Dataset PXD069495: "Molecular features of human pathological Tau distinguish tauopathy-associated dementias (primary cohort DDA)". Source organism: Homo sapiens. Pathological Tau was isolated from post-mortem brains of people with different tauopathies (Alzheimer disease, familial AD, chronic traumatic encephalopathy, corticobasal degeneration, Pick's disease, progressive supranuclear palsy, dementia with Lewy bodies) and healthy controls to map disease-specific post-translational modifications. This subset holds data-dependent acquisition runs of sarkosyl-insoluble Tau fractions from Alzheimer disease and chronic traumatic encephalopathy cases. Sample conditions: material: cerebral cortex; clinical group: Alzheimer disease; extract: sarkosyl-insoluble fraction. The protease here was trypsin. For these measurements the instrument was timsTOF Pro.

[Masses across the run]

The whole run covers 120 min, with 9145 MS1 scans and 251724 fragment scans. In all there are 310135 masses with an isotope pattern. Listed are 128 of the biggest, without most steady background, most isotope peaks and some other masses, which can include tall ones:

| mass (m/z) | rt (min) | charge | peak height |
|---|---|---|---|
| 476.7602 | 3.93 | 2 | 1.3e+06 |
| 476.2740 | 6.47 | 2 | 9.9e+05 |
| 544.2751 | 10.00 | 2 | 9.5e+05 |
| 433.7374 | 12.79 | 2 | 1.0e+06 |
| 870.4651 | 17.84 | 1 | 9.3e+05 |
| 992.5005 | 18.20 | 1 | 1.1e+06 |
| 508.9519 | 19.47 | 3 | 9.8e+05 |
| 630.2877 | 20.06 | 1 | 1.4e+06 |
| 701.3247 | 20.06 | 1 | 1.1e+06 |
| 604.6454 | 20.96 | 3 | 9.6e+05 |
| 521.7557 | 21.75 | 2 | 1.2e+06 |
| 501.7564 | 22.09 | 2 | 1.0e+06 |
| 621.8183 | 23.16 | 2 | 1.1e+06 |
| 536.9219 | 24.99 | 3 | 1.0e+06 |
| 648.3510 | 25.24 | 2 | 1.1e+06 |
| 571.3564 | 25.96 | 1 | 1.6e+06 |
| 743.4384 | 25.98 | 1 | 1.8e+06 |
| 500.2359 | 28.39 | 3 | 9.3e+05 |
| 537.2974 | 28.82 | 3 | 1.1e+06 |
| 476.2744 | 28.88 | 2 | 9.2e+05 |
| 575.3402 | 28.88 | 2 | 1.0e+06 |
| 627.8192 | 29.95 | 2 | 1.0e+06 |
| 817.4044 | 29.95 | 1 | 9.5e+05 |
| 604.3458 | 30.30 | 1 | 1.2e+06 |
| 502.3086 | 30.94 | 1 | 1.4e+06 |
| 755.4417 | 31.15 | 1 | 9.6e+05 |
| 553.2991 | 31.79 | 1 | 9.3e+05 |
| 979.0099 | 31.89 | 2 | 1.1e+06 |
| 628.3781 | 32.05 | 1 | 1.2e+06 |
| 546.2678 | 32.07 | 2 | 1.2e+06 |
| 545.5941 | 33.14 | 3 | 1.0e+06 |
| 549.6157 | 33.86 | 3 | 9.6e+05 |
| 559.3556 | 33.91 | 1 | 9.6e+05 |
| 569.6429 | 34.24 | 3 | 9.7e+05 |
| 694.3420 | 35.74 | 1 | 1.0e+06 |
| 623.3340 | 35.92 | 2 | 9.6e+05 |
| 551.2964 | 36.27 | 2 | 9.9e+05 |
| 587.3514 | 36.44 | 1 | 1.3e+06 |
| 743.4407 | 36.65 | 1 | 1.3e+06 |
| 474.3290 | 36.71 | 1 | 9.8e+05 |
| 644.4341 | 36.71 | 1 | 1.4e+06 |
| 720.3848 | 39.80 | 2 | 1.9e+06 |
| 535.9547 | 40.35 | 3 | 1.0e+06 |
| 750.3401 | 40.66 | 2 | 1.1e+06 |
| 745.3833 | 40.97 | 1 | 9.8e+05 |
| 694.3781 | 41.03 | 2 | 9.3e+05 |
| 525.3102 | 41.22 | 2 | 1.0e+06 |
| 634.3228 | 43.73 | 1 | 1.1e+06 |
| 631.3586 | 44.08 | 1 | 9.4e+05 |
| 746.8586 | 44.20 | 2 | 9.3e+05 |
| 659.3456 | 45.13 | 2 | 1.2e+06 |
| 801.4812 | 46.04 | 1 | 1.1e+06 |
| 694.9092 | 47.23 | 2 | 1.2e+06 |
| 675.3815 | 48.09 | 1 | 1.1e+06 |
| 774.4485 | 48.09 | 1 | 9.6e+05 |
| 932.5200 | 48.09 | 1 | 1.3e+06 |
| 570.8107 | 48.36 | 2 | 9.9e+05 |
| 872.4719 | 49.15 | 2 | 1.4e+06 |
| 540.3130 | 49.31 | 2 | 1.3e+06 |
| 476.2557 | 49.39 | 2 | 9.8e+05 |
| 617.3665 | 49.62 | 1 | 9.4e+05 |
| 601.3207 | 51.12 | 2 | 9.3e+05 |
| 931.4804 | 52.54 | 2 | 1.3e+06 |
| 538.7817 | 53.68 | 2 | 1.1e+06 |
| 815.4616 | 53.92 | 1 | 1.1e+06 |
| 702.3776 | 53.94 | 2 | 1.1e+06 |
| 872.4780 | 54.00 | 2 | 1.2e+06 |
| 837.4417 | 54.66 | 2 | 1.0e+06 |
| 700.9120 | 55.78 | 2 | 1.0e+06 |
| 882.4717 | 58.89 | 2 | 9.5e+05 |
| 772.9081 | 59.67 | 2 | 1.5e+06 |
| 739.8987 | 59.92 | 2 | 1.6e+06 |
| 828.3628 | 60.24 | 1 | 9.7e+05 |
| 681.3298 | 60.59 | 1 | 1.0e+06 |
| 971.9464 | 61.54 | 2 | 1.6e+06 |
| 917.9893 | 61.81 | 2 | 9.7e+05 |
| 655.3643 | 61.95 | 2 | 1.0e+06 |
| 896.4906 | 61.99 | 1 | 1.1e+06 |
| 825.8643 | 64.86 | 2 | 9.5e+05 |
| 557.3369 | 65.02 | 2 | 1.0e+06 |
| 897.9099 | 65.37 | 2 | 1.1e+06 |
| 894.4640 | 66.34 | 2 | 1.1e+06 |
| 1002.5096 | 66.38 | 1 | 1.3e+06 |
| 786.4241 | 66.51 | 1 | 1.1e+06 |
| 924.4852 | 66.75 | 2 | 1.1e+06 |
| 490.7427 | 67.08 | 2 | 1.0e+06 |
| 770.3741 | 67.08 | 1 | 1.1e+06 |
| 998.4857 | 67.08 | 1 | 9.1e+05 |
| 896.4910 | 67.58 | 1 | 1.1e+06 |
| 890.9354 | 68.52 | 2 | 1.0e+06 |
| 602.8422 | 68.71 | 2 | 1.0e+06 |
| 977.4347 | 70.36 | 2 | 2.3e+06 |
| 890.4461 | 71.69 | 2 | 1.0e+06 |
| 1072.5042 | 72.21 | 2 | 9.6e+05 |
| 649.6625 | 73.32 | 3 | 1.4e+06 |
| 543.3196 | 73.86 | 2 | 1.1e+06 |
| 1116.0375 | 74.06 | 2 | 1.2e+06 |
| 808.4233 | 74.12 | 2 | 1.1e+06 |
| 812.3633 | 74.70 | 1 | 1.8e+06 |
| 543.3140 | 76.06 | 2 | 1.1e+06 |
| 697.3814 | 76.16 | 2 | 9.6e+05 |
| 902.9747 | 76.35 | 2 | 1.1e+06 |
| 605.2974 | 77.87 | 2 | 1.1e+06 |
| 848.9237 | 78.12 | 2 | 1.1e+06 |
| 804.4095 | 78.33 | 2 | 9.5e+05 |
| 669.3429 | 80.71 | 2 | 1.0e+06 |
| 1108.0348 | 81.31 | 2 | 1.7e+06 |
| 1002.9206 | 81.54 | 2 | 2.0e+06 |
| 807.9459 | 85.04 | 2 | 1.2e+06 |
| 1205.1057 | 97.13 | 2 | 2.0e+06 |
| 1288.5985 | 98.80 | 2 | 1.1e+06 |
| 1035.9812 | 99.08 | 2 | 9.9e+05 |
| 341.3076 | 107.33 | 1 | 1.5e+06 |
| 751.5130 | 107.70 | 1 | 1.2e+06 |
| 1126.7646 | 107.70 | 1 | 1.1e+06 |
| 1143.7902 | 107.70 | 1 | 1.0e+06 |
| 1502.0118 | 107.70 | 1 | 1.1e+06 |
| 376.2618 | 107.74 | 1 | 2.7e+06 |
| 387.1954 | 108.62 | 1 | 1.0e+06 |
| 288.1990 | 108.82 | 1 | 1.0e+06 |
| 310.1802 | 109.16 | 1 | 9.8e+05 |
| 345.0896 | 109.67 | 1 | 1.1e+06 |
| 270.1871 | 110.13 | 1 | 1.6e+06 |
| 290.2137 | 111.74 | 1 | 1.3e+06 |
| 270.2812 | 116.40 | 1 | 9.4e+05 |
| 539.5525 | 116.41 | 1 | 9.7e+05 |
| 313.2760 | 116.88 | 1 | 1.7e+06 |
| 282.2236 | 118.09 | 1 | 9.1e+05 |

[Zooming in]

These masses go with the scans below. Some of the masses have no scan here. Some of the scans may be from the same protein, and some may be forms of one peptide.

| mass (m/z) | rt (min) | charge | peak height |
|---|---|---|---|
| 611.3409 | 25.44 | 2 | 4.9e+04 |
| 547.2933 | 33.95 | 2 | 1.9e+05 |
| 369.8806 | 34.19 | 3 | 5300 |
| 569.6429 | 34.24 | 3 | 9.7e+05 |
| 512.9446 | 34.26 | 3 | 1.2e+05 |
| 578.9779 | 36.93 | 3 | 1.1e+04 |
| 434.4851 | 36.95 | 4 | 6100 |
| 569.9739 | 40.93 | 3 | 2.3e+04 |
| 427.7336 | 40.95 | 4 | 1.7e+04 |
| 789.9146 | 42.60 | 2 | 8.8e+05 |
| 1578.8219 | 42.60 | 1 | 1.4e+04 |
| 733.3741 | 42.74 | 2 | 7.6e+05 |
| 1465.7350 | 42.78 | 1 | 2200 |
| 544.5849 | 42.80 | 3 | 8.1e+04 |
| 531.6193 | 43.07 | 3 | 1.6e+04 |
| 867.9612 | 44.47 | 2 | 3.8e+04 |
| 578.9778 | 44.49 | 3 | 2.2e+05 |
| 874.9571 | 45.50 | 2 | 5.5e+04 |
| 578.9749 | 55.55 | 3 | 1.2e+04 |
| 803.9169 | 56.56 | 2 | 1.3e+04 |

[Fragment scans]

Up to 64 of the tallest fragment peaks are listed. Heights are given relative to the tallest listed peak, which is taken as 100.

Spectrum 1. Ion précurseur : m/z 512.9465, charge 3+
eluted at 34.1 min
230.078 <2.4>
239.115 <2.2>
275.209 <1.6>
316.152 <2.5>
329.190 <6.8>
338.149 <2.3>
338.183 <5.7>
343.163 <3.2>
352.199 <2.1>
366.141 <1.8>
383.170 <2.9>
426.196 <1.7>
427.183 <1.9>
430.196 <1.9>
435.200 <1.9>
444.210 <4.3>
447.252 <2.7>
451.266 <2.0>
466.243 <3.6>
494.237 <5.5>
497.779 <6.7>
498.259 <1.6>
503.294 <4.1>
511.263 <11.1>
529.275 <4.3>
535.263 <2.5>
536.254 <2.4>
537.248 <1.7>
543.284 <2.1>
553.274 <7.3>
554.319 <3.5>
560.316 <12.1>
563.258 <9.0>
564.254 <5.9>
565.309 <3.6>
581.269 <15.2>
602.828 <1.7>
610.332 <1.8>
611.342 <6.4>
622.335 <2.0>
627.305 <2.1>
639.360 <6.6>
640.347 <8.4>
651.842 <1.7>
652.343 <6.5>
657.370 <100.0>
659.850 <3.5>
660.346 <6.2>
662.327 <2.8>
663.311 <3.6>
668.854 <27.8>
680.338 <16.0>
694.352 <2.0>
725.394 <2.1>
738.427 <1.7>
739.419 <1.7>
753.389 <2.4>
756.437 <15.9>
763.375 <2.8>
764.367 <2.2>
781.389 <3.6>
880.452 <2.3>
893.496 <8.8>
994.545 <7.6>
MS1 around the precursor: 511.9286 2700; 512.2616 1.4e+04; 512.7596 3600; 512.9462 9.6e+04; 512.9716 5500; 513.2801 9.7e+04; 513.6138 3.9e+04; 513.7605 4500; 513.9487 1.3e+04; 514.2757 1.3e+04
Peptide call: SLDNITHVPGGGNKK (prob. 99%)
Source protein: Microtubule-associated protein tau (MAPT, P10636)
Assigned peaks:
ion	m/z
internal DN	230.078
internal TH	239.115
y2	275.209
b3	316.152
y7^2	329.190
internal THV	338.183
internal LDN	343.163
internal ITH	352.199
internal PGGGN	383.170
b4	430.196
internal DNIT	444.210
y9^2	447.252
internal ITHV	451.266
internal NITH	466.243
y10^2	497.779
y5	503.294
internal PGGGNK	511.263
b5	543.284
y11^2	554.319
y6	560.316
y12-NH3^2	602.828
y12^2	611.342
b6-NH3	627.305
y7-NH3	640.347
y7	657.370
y13-H2O^2	659.850
y13-NH3^2	660.346
y13^2	668.854
y14^2	725.394
y8-NH3	739.419
a7	753.389
y8	756.437
b7-H2O	763.375
b7-NH3	764.367
b7	781.389
b8	880.452
y9	893.496
y10	994.545

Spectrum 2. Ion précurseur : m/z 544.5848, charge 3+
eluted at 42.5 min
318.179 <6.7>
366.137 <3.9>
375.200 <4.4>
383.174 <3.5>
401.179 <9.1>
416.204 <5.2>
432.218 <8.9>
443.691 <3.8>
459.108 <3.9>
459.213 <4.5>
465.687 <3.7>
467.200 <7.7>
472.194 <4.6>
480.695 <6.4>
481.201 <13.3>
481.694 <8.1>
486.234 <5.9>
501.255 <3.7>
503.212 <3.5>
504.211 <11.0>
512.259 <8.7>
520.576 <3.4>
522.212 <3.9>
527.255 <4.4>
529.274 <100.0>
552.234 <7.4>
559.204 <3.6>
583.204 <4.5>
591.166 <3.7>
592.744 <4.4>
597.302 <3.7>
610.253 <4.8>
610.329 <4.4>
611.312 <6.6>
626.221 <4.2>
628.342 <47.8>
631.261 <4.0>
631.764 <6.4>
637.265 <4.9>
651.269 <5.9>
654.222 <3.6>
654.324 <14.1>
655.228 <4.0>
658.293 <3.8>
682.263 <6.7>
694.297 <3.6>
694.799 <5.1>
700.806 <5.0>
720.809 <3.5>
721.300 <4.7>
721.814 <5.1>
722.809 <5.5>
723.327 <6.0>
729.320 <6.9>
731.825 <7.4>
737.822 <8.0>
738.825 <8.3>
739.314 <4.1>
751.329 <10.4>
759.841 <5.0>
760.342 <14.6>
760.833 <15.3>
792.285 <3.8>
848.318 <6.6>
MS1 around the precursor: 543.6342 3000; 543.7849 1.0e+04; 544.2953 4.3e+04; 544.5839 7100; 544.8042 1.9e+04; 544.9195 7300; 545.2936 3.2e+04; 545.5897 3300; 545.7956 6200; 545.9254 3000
Peptide call: IGSLDNITHVPGGGNK, carrying an iron(III) ion in place of three protons (+52.911 Da) at an undetermined site (prob. 40%); or something unlisted (prob. 60%)
Source protein: Microtubule-associated protein tau (MAPT, P10636), if the peptide is right
Assigned peaks:
ion	m/z
y3	318.179
y4	375.200
y5	432.218
y6	529.274
b10^2	552.234
y7-NH3	611.312
y7	628.342
y12^2	631.261
y14-NH3^2	722.809

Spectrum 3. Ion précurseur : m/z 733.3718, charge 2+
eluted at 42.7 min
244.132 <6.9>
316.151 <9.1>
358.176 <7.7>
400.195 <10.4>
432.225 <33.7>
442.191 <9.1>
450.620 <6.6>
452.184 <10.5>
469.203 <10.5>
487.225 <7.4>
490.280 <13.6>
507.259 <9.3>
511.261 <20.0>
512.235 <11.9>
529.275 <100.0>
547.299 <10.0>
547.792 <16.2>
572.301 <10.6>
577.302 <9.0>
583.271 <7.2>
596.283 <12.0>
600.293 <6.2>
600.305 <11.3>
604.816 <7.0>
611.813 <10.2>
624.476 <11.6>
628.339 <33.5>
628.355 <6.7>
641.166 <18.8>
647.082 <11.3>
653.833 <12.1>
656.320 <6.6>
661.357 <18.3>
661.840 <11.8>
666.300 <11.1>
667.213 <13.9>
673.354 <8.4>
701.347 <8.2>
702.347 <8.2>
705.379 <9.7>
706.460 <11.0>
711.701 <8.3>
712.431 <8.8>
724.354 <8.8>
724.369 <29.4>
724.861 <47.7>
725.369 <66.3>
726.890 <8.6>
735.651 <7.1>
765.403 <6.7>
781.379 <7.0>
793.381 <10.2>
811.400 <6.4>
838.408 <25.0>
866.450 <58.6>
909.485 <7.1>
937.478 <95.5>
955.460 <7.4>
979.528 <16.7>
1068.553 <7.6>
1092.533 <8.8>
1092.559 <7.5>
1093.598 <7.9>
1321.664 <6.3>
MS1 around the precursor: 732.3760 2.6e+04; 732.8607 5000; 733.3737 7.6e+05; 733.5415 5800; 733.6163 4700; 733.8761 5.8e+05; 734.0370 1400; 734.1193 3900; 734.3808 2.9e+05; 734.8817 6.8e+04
Peptide call: GSLDNITHVPGGGNK (prob. 99%)
Source protein: Microtubule-associated protein tau (MAPT, P10636)
Assigned peaks:
ion	m/z
y2-NH3	244.132
internal SLD	316.151
y4-NH3	358.176
y5	432.225
b5-H2O	469.203
y6	529.275
y11^2	547.299
b6-NH3	583.271
y12-NH3^2	596.283
b6	600.293
y12^2	604.816
y7	628.339
y13^2	661.357
a7	673.354
b7	701.347
precursor-H2O^2	724.369
precursor-NH3^2	724.861
precursor-NH3^2+i	725.369
y8	765.403
b8	838.408
y9	866.450
a9	909.485
b9	937.478
y10	979.528
y13	1321.664

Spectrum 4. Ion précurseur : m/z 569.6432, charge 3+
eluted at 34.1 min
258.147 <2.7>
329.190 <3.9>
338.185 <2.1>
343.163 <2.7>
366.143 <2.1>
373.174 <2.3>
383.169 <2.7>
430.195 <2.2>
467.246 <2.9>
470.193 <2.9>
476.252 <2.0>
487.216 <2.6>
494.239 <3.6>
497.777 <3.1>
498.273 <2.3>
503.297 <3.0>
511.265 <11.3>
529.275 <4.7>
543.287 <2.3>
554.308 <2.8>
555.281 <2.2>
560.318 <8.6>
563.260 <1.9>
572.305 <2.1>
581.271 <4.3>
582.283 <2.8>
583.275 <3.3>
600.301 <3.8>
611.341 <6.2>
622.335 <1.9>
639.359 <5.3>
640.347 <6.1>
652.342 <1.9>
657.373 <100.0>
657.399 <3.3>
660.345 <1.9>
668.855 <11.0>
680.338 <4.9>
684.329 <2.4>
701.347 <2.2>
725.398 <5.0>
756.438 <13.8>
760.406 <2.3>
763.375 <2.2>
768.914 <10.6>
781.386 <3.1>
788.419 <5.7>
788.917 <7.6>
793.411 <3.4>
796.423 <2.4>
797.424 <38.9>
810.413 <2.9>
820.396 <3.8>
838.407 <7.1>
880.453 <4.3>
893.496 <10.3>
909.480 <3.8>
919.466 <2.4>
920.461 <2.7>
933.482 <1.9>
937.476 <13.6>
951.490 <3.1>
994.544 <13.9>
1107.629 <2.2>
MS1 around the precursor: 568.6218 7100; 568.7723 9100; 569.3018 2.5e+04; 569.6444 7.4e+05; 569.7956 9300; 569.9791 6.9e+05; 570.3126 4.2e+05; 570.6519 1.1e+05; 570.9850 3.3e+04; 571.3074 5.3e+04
Against scan 1, the neutral mass is about 170.09 Da heavier. The two peak together, so the shorter may have broken off the longer in the ion source. Recurring here: scan 1's y7^2, y8, y9, y10, y10^2, y12^2, y13^2 and y14^2. Shifted by that mass: that scan's b7 to 951.490 (b9 here).
Peptide call: IGSLDNITHVPGGGNKK (prob. 99%)
Source protein: Microtubule-associated protein tau (MAPT, P10636)
Assigned peaks:
ion	m/z
b3	258.147
y7^2	329.190
internal THV	338.185
internal LDN	343.163
internal GSLD	373.174
internal PGGGN	383.169
internal SLDN	430.195
b9-H2O^2	467.246
b9^2	476.252
y10^2	497.777
y5	503.297
internal PGGGNK	511.265
y6-NH3	543.287
y6	560.318
a6	572.305
b6-H2O	582.283
b6-NH3	583.275
b6	600.301
y12^2	611.341
b13-H2O^2	622.335
y7-NH3	640.347
y7	657.373
y13-NH3^2	660.345
y13^2	668.855
y14^2	725.398
y8	756.438
y15-NH3^2	760.406
y15^2	768.914
y16-H2O^2	788.419
y16-NH3^2	788.917
b8-H2O	796.423
y16^2	797.424
y9	893.496
b9-H2O	933.482
b9	951.490
y10	994.544
y11	1107.629

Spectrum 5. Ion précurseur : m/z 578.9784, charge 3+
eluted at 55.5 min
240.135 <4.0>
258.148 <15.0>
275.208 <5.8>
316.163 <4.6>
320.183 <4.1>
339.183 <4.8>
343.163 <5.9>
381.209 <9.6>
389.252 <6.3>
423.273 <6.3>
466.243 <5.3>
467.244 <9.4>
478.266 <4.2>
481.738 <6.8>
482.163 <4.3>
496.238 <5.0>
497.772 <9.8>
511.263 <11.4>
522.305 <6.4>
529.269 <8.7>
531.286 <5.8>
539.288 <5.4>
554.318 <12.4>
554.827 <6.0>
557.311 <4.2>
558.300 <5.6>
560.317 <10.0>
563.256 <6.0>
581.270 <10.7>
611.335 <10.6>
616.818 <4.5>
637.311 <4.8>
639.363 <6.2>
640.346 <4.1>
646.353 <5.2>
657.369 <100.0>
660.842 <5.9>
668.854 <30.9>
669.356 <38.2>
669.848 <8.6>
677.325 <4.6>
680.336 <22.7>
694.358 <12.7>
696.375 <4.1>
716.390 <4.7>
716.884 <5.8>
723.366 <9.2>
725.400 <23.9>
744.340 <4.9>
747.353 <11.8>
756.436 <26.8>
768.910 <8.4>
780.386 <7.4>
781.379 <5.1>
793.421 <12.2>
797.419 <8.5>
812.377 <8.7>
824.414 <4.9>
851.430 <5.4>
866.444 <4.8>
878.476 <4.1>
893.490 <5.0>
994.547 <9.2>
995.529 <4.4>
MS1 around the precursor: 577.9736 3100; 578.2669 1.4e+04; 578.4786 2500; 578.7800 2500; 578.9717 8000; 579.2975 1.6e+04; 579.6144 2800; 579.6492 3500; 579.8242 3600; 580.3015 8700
Against scan 4, the neutral mass is about 28.01 Da heavier. Recurring here: scan 4's y9, y10, y10^2, y12^2, y13^2, y14^2, y15^2 and y16^2.
Peptide call: [Formyl]-IGSLDNITHVPGGGNKK (prob. 85%); or something unlisted (prob. 15%)
Source protein: Microtubule-associated protein tau (MAPT, P10636)
Assigned peaks:
ion	m/z
a3	258.148
y2	275.208
internal LDN	343.163
b4-H2O	381.209
y3	389.252
internal NITH	466.243
b9-NH3^2	481.738
b5-H2O	496.238
y10^2	497.772
internal PGGGNK	511.263
y11^2	554.318
y6	560.317
y12^2	611.335
b12^2	616.818
y7-NH3	640.346
y7	657.369
y13^2	668.854
y13^2+i	669.356
y14-H2O^2	716.390
y14-NH3^2	716.884
b7-H2O	723.366
y14^2	725.400
y8	756.436
y15^2	768.910
y16^2	797.419
b8-H2O	824.414
y9	893.490
y10	994.547

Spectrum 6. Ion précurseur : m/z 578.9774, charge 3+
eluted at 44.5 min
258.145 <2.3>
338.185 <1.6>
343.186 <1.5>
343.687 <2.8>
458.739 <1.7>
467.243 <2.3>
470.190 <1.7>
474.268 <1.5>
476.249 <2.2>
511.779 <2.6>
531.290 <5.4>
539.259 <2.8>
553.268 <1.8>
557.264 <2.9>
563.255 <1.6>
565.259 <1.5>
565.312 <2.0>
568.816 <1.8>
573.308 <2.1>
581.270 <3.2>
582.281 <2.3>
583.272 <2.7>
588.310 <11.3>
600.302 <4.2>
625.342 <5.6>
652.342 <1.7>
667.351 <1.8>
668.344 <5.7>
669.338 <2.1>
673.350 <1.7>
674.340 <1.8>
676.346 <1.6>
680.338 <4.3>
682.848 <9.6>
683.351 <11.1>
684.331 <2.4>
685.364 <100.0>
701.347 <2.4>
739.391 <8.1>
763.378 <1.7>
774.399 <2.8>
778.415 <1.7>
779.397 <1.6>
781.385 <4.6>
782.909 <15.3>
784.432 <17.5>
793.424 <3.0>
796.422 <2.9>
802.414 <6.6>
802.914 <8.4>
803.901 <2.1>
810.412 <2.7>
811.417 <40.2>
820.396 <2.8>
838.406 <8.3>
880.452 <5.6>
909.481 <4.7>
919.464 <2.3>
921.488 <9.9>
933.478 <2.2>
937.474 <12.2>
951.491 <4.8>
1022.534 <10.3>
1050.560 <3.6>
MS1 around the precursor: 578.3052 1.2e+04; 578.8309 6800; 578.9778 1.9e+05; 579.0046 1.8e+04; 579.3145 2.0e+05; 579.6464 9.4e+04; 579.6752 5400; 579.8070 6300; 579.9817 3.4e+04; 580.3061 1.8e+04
Compared with scan 4, the neutral mass is about 28.00 Da heavier. Shared peaks include that scan's b3, b6, b9 and b9^2. Shifted by that mass, divided by the ion's charge: scan 4's y5 to 531.290, y6 to 588.310, y7 to 685.364, y7^2 to 343.186, y8 to 784.432.
Peptide call: IGSLDNITHVPGGGNK[Formyl]K (prob. 85%); or something unlisted (prob. 15%)
Source protein: Microtubule-associated protein tau (MAPT, P10636)
Assigned peaks:
ion	m/z
b3	258.145
internal THV	338.185
y7^2	343.186
b9-H2O^2	467.243
y4	474.268
b9^2	476.249
y10^2	511.779
y5	531.290
internal PGGGNK[Formyl]	539.259
b6-NH3	583.272
y6	588.310
b6	600.302
y12^2	625.342
y7-NH3	668.344
y13-NH3^2	674.340
y13^2	682.848
y13^2+i	683.351
y7	685.364
y14^2	739.391
y15-NH3^2	774.399
y15^2	782.909
y8	784.432
b8-H2O	796.422
y16-H2O^2	802.414
y16-NH3^2	802.914
y16^2	811.417
y9	921.488
b9-H2O	933.478
b9	951.491
y10	1022.534
b10	1050.560

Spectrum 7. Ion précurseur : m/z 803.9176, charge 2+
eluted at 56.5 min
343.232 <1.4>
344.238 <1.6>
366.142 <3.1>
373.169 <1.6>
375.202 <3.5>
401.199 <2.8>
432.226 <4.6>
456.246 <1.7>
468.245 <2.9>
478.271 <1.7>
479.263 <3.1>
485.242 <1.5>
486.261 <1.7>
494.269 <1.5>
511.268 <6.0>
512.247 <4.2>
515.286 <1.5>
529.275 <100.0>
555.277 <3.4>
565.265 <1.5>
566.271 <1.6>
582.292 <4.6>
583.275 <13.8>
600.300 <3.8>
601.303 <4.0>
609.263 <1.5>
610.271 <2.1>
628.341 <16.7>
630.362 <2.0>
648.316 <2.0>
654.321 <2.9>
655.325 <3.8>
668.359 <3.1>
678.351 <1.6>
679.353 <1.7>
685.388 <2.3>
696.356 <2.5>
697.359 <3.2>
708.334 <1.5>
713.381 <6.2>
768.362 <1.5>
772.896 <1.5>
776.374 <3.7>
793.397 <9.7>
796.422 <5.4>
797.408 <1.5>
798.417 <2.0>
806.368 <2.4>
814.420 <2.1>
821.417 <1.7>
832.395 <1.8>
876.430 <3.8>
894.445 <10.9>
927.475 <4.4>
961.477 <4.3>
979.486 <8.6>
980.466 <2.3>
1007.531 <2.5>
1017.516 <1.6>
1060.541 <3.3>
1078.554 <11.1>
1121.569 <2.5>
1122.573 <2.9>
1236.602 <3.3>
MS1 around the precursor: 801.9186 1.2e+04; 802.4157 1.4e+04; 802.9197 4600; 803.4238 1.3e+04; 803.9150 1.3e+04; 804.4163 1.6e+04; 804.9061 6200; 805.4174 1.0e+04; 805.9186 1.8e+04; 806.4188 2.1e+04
Peptide call: no confident match

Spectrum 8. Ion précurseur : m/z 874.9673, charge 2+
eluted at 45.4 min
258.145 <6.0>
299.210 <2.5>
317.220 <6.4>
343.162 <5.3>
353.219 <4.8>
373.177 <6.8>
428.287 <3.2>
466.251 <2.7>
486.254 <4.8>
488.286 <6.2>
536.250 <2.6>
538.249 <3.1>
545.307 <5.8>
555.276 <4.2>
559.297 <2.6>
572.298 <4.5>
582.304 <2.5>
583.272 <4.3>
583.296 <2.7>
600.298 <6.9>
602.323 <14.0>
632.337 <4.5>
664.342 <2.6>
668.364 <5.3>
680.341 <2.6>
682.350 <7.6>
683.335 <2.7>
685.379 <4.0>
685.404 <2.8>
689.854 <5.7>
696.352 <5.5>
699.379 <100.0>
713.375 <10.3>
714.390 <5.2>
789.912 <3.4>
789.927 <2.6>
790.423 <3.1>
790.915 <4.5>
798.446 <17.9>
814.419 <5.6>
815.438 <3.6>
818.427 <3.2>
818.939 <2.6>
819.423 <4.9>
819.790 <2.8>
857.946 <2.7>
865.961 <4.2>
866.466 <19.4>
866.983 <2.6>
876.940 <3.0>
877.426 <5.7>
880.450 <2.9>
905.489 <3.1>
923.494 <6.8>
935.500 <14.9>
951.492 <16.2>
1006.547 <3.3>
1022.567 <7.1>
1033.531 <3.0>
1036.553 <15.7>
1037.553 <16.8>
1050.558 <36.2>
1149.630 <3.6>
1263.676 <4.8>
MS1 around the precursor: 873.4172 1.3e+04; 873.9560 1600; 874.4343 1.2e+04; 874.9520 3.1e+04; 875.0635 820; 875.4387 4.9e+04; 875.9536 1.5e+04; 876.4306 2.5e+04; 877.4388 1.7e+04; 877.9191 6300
Compared with scan 4, the neutral mass is about 42.01 Da heavier. Shared peaks include scan 4's b3, b6 and b9. Shifted by that mass: scan 4's y5 to 545.307, y6 to 602.323, y7 to 699.379, y8 to 798.446, y9 to 935.500.
Peptide call: IGSLDNITHVPGGGNK[Acetyl]K (prob. 85%); or something unlisted (prob. 15%)
Source protein: Microtubule-associated protein tau (MAPT, P10636)
Assigned peaks:
ion	m/z
b3	258.145
y2-H2O	299.210
y2	317.220
internal LDN	343.162
b4-H2O	353.219
b5	486.254
y4	488.286
y5	545.307
b6-NH3	583.272
b6	600.298
y6	602.323
y12^2	632.337
y7-NH3	682.350
y13^2	689.854
b7-NH3	696.352
y7	699.379
b7	713.375
y15^2	789.912
y8	798.446
b8	814.419
y16^2	818.427
precursor-H2O^2	865.961
precursor-NH3^2	866.466
a9	923.494
y9	935.500
b9	951.492
a10	1022.567
b10-NH3	1033.531
y10	1036.553
y10+i	1037.553
b10	1050.558
y11	1149.630
y12	1263.676

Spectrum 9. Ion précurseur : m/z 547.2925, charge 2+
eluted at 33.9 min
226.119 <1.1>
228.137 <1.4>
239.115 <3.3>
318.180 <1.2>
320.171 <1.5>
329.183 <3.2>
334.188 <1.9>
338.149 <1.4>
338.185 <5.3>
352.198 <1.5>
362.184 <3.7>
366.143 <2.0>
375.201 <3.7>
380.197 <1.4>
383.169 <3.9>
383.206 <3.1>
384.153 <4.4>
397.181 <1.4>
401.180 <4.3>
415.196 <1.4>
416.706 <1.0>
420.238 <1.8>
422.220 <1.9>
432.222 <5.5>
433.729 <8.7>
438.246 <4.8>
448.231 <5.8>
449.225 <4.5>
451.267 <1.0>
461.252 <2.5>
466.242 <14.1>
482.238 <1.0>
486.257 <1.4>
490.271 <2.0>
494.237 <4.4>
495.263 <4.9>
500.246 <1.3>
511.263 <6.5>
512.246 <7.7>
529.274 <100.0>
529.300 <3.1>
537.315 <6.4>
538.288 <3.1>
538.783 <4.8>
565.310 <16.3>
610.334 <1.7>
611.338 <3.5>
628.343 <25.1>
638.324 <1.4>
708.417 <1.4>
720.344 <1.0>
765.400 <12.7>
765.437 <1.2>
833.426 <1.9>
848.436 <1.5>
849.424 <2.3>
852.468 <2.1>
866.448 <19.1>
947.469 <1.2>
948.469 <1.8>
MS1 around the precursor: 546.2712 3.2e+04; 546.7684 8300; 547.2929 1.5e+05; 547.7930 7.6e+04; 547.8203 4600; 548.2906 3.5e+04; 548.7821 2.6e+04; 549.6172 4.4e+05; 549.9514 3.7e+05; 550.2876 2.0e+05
Relative to scan 3, this peptide measures about 372.16 Da lighter. Shared peaks include that scan's y5, y6, y7, y8 and y9. Moved by the same mass: scan 3's b6 to 228.137 (b2 here), b7 to 329.183 (b3 here), b8 to 466.242 (b4 here), b9 to 565.310 (b5 here).
Peptide call: NITHVPGGGNK (prob. 99%)
Source protein: Microtubule-associated protein tau (MAPT, P10636)
Assigned peaks:
ion	m/z
b2	228.137
internal TH	239.115
y3	318.180
internal THV-H2O	320.171
b3	329.183
internal HVP	334.188
internal THV	338.185
internal ITH	352.198
y4	375.201
b8-NH3^2	380.197
internal PGGGN	383.169
y8^2	383.206
y5-NH3	415.196
y5	432.222
y9^2	433.729
a4	438.246
b4-H2O	448.231
internal ITHV	451.267
b4	466.242
y10^2	490.271
y6-NH3	512.246
y6	529.274
a5	537.315
precursor-H2O^2	538.288
precursor-NH3^2	538.783
b5	565.310
y7	628.343
y8	765.400
b9	833.426
y9-H2O	848.436
y9-NH3	849.424
y9	866.448
b10	947.469

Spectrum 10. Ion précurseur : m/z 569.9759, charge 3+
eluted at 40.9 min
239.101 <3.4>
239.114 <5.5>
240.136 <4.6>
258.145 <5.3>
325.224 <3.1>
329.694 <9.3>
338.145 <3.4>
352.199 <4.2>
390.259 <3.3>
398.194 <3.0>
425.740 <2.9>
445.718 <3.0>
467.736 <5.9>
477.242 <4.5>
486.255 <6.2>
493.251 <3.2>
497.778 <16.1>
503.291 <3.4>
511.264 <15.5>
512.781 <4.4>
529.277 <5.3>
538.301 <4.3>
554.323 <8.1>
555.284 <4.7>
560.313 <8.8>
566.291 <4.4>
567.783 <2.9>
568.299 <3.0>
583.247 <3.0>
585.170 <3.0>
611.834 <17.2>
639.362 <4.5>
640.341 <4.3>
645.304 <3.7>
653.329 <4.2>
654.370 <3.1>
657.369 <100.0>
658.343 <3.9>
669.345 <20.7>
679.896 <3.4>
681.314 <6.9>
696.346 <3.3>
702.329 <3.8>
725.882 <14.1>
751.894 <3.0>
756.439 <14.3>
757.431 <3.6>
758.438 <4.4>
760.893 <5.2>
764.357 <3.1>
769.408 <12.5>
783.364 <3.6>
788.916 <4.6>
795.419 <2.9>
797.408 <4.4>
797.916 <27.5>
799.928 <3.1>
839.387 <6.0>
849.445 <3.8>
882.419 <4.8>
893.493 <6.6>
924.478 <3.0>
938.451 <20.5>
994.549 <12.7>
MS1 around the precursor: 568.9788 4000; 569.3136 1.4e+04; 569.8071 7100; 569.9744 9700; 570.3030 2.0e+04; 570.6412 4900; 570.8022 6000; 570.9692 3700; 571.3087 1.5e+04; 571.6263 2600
Relative to scan 4, the neutral mass is about 1.00 Da heavier. Shared peaks include scan 4's b3, y5, y6, y7, y8, y9, y10 and y10^2. Moved by the same mass, divided by the ion's charge: that scan's y12^2 to 611.834, y13^2 to 669.345, y14^2 to 725.882, y15^2 to 769.408, y16^2 to 797.916.
Peptide call: IGSLDN[Deamidated]ITHVPGGGNKK (prob. 98%)
Source protein: Microtubule-associated protein tau (MAPT, P10636)
Assigned peaks:
ion	m/z
internal TH	239.114
b3-H2O	240.136
b3	258.145
internal ITH	352.199
b9-H2O^2	467.736
b5	486.255
y10^2	497.778
y5	503.291
internal PGGGNK	511.264
y11^2	554.323
y6	560.313
b11-NH3^2	566.291
y12^2	611.834
y7-NH3	640.341
y7	657.369
y13^2	669.345
b7-H2O	696.346
y14^2	725.882
y8	756.439
y15-NH3^2	760.893
y15^2	769.408
y16-H2O^2	788.916
b8-H2O	797.408
y16^2	797.916
y9	893.493
y10	994.549

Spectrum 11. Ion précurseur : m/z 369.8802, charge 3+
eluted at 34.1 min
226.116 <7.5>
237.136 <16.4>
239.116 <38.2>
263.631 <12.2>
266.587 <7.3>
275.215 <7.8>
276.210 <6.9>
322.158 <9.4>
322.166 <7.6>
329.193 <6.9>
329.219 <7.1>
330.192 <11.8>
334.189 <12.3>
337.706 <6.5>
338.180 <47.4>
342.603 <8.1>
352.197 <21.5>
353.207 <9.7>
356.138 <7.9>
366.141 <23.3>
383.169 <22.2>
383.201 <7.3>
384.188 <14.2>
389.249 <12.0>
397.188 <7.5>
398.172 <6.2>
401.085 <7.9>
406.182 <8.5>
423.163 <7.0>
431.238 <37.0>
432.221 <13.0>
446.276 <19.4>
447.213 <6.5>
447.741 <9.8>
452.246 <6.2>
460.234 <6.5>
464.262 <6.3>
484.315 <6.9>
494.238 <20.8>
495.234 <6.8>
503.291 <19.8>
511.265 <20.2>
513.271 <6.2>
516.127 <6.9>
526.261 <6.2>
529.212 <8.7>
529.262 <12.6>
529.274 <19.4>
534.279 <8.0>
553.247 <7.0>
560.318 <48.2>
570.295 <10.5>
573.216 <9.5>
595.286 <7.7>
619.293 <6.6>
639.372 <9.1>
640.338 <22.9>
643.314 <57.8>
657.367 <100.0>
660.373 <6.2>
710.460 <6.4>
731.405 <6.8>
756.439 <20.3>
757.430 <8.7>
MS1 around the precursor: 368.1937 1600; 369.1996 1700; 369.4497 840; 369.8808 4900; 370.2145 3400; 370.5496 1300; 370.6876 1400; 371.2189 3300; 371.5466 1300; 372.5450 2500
Against scan 1, the neutral mass is about 429.20 Da lighter. The peaks in common include that scan's y5, y6, y7, y7^2 and y8. Moved by the same mass: that scan's b7 to 352.197 (b3 here).
Peptide call: ITHVPGGGNKK (prob. 99%)
Source protein: Microtubule-associated protein tau (MAPT, P10636)
Assigned peaks:
ion	m/z
y7^2	329.193
b3-H2O	334.189
internal THV	338.180
b3	352.197
internal PGGGN	383.169
y3	389.249
y4	446.276
y5	503.291
internal PGGGNK	511.265
y6	560.318
y7-NH3	640.338
y7	657.367
y8	756.439

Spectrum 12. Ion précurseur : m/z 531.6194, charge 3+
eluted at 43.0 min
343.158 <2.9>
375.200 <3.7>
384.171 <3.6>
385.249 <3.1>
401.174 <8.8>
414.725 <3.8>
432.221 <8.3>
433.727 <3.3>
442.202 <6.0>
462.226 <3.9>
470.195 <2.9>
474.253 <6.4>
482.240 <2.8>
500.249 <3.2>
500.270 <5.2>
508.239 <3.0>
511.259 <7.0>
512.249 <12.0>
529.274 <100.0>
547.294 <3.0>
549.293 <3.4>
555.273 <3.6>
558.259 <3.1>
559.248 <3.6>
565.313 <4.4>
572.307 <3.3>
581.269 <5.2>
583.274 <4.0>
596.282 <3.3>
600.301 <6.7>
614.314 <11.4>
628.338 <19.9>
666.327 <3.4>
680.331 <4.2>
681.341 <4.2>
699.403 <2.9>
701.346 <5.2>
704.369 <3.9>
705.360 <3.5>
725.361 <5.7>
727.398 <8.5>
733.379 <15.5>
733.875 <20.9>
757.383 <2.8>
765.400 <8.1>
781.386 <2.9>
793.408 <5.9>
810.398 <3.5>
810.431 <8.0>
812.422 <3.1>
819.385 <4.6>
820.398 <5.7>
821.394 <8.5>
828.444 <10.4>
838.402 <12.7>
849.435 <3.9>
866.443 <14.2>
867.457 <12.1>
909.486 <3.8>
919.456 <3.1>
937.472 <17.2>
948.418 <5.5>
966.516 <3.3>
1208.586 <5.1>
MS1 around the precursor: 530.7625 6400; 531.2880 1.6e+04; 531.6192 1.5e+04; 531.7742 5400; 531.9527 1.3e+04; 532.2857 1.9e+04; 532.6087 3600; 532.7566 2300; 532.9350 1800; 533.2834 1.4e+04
Peptide call: none found

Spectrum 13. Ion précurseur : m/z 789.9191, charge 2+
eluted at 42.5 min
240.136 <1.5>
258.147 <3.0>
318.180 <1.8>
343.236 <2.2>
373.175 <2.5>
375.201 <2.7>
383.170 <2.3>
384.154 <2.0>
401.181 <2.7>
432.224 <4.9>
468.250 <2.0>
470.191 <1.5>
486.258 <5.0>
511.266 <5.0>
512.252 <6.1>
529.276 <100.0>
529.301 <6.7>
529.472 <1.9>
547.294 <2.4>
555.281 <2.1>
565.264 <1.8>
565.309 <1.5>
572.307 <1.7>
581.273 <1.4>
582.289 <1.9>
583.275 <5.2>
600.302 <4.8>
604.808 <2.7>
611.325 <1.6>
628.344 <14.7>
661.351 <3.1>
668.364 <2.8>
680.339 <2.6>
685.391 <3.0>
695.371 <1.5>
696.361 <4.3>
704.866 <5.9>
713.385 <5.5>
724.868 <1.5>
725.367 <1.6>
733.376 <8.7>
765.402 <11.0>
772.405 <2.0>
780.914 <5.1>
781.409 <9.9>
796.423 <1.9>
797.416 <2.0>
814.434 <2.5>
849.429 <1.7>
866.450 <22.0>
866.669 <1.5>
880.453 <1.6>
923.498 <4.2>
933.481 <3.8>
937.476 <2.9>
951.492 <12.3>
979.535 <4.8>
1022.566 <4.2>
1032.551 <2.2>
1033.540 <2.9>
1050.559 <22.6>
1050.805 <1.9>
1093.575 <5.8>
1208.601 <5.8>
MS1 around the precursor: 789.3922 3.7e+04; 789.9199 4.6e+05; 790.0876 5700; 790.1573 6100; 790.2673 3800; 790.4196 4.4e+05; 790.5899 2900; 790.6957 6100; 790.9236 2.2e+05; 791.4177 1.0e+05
Compared with scan 3, this peptide measures about 113.09 Da heavier. Shared peaks include scan 3's y6, y7, y8, y9, y10, y11^2, y12^2 and y13^2. Shifted by that mass: scan 3's b6 to 713.385 (b7 here), b7 to 814.434 (b8 here), b8 to 951.492 (b9 here), b9 to 1050.559 (b10 here).
Peptide call: IGSLDNITHVPGGGNK (prob. 99%)
Source protein: Microtubule-associated protein tau (MAPT, P10636)
Assigned peaks:
ion	m/z
b3-H2O	240.136
b3	258.147
y3	318.180
internal GSLD	373.175
y4	375.201
internal PGGGN	383.170
y5	432.224
b5-H2O	468.250
b5	486.258
y6-NH3	512.252
y6	529.276
y11^2	547.294
b11-H2O^2	565.309
a6	572.307
b6-H2O	582.289
b6-NH3	583.275
b6	600.302
y12^2	604.808
y7-NH3	611.325
y7	628.344
y13^2	661.351
a7	685.391
b7-H2O	695.371
b7-NH3	696.361
y14^2	704.866
b7	713.385
y15-NH3^2	724.868
y15-NH3^2+i	725.367
y15^2	733.376
y8	765.402
precursor-H2O^2	780.914
precursor-NH3^2	781.409
b8-H2O	796.423
b8-NH3	797.416
b8	814.434
y9-NH3	849.429
y9	866.450
a9	923.498
b9-H2O	933.481
b9	951.492
y10	979.535
a10	1022.566
b10-H2O	1032.551
b10-NH3	1033.540
b10	1050.559
y11	1093.575
y12	1208.601

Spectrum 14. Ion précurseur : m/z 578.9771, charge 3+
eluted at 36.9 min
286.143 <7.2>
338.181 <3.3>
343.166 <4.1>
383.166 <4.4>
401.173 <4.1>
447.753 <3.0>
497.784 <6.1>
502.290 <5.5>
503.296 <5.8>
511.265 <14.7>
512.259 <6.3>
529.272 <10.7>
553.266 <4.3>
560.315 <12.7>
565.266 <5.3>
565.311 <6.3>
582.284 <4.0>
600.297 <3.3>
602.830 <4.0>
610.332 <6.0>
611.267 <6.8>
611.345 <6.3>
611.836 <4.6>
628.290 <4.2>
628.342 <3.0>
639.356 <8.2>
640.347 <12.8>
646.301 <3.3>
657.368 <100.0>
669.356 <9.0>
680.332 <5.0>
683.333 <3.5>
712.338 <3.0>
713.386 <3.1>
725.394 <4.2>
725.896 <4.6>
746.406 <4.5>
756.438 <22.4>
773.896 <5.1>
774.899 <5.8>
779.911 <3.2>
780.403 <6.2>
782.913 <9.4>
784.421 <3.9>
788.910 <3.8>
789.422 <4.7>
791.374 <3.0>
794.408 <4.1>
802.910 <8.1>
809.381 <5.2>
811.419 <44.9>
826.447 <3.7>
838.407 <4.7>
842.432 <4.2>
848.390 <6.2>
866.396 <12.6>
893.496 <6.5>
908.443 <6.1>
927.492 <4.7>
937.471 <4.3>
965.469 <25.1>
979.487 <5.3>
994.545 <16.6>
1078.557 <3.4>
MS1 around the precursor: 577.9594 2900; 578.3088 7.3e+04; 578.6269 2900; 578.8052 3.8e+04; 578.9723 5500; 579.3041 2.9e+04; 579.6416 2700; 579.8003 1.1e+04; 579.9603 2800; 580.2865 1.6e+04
The same precursor as scan 5, but 19 min earlier. A modification may sit on another residue here, which would move the fragments between the two sites. Recurring here: scan 5's y6, y7, y8, y9, y10, y10^2, y12^2 and y14^2.
Peptide call: IGS[Formyl]LDNITHVPGGGNKK (prob. 90%)
Source protein: Microtubule-associated protein tau (MAPT, P10636)
Assigned peaks:
ion	m/z
b3	286.143
internal THV	338.181
internal PGGGN	383.166
y10^2	497.784
y5	503.296
internal PGGGNK	511.265
y6	560.315
a6	600.297
y12-NH3^2	602.830
b6-NH3	611.267
y12^2	611.345
b6	628.290
y7-NH3	640.347
y7	657.368
y14^2	725.394
y14^2+i	725.896
y8	756.438
y15-H2O^2	773.896
y15^2	782.913
y16-NH3^2	802.910
y16^2	811.419
b8	842.432
y9	893.496
b9	979.487
y10	994.545
b10	1078.557

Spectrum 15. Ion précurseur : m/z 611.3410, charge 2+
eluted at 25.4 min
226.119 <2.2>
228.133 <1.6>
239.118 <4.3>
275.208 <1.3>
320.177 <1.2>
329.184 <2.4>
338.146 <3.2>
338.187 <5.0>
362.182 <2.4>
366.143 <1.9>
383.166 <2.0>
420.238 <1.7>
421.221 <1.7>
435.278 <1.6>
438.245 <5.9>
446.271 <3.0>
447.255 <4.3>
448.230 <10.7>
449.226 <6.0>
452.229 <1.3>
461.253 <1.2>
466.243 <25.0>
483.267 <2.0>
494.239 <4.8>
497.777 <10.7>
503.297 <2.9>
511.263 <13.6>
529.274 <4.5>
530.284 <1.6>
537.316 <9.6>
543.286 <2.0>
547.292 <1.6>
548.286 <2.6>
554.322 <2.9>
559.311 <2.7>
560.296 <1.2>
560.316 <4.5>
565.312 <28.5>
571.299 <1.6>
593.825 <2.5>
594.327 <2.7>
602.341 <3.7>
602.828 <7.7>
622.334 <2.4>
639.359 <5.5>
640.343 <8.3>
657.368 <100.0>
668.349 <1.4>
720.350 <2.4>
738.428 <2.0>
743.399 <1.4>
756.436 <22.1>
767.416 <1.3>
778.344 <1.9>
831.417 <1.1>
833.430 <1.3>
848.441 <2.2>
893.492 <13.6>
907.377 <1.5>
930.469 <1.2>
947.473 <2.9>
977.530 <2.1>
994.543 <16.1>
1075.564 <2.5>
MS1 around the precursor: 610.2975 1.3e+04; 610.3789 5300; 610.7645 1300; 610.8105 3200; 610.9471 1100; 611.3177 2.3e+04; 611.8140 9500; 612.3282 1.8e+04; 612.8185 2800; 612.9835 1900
Relative to scan 11, the neutral mass is about 114.05 Da heavier. The peaks in common include scan 11's y4, y5, y6, y7 and y8. Moved by the same mass: that scan's b3 to 466.243 (b4 here).
Peptide call: NITHVPGGGNKK (prob. 99%)
Source protein: Microtubule-associated protein tau (MAPT, P10636)
Assigned peaks:
ion	m/z
b2	228.133
y2	275.208
b3	329.184
internal PGGGN	383.166
a4	438.245
y4	446.271
y9^2	447.255
b4-H2O	448.230
b4	466.243
y10^2	497.777
y5	503.297
internal PGGGNK	511.263
b11-H2O^2	529.274
a5	537.316
y6-NH3	543.286
b5-H2O	547.292
b5-NH3	548.286
y11^2	554.322
y6	560.316
b5	565.312
precursor-H2O^2	602.341
precursor-NH3^2	602.828
y7-NH3	640.343
y7	657.368
y8	756.436
b9	833.430
y9	893.492
b10	947.473
y10-NH3	977.530
y10	994.543
b11	1075.564

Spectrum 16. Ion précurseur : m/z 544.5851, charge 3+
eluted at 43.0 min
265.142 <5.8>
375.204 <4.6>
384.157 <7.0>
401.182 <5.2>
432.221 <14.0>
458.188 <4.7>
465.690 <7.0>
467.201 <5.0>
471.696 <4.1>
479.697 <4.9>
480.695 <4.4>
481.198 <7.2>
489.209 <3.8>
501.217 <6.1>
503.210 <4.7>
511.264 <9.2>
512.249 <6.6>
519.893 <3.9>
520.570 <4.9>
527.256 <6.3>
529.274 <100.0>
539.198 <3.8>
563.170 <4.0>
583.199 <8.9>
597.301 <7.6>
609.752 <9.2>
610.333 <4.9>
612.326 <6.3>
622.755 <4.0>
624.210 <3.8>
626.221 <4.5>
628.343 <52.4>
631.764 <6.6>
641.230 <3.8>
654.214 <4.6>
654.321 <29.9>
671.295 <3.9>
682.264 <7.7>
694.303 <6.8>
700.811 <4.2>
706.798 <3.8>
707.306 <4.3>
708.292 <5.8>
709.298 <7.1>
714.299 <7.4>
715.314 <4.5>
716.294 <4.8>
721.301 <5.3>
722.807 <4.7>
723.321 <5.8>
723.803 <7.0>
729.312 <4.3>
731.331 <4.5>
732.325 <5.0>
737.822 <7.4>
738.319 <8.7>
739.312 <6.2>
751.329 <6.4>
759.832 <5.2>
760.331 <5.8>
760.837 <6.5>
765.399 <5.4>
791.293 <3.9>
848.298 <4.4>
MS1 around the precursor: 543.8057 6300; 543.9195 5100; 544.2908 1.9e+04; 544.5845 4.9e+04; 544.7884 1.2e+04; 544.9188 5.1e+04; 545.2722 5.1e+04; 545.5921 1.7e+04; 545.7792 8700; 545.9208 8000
Peptide call: IGSLDNITHVPGGGNK + an iron(III) ion in place of three protons (+52.911 Da) (site open) (prob. 40%); or something unlisted (prob. 60%)
Source protein: Microtubule-associated protein tau (MAPT, P10636), if the peptide is right
Assigned peaks:
ion	m/z
y6^2	265.142
y4	375.204
y5	432.221
y6-NH3	512.249
y6	529.274
y12-NH3^2	622.755
y7	628.343
y14-NH3^2	722.807
y14^2	731.331
y15-NH3^2	751.329
y15^2	759.832
y15^2+i	760.331
y15^2+2i	760.837
y8	765.399

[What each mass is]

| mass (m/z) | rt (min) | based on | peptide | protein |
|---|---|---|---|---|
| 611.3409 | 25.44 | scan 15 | NITHVPGGGNKK | MAPT |
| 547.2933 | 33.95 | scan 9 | NITHVPGGGNK | MAPT |
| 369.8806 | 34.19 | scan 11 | ITHVPGGGNKK | MAPT |
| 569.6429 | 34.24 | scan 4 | IGSLDNITHVPGGGNKK | MAPT |
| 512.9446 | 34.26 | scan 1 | SLDNITHVPGGGNKK | MAPT |
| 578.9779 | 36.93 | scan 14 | IGS[Formyl]LDNITHVPGGGNKK | MAPT |
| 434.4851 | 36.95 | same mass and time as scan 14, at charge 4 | IGS[Formyl]LDNITHVPGGGNKK | MAPT |
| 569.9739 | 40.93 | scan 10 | IGSLDN[Deamidated]ITHVPGGGNKK | MAPT |
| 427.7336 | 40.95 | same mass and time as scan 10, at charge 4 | IGSLDN[Deamidated]ITHVPGGGNKK | MAPT |
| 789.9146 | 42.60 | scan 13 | IGSLDNITHVPGGGNK | MAPT |
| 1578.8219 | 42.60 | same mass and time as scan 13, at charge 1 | IGSLDNITHVPGGGNK | MAPT |
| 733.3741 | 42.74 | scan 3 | GSLDNITHVPGGGNK | MAPT |
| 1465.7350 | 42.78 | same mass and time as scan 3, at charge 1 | GSLDNITHVPGGGNK | MAPT |
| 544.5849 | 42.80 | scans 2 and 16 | IGSLDNITHVPGGGNK with an iron(III) ion in place of three protons (+52.911 Da); the site is not settled (only a guess) | MAPT, if the peptide is right |
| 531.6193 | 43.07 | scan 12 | unassigned | - |
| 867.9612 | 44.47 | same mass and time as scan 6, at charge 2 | IGSLDNITHVPGGGNK[Formyl]K | MAPT |
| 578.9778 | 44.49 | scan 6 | IGSLDNITHVPGGGNK[Formyl]K | MAPT |
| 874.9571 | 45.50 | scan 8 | IGSLDNITHVPGGGNK[Acetyl]K | MAPT |
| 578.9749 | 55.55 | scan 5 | [Formyl]-IGSLDNITHVPGGGNKK | MAPT |
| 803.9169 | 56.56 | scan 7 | unassigned | - |

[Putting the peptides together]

- Scans 1, 3, 4, 5, 6, 8, 9, 10, 11, 13, 14 and 15: 7 peptides of Microtubule-associated protein tau (MAPT, P10636). These scans cover residues 671-687 of its 758 residues. Scans 2 and 16 may belong here too.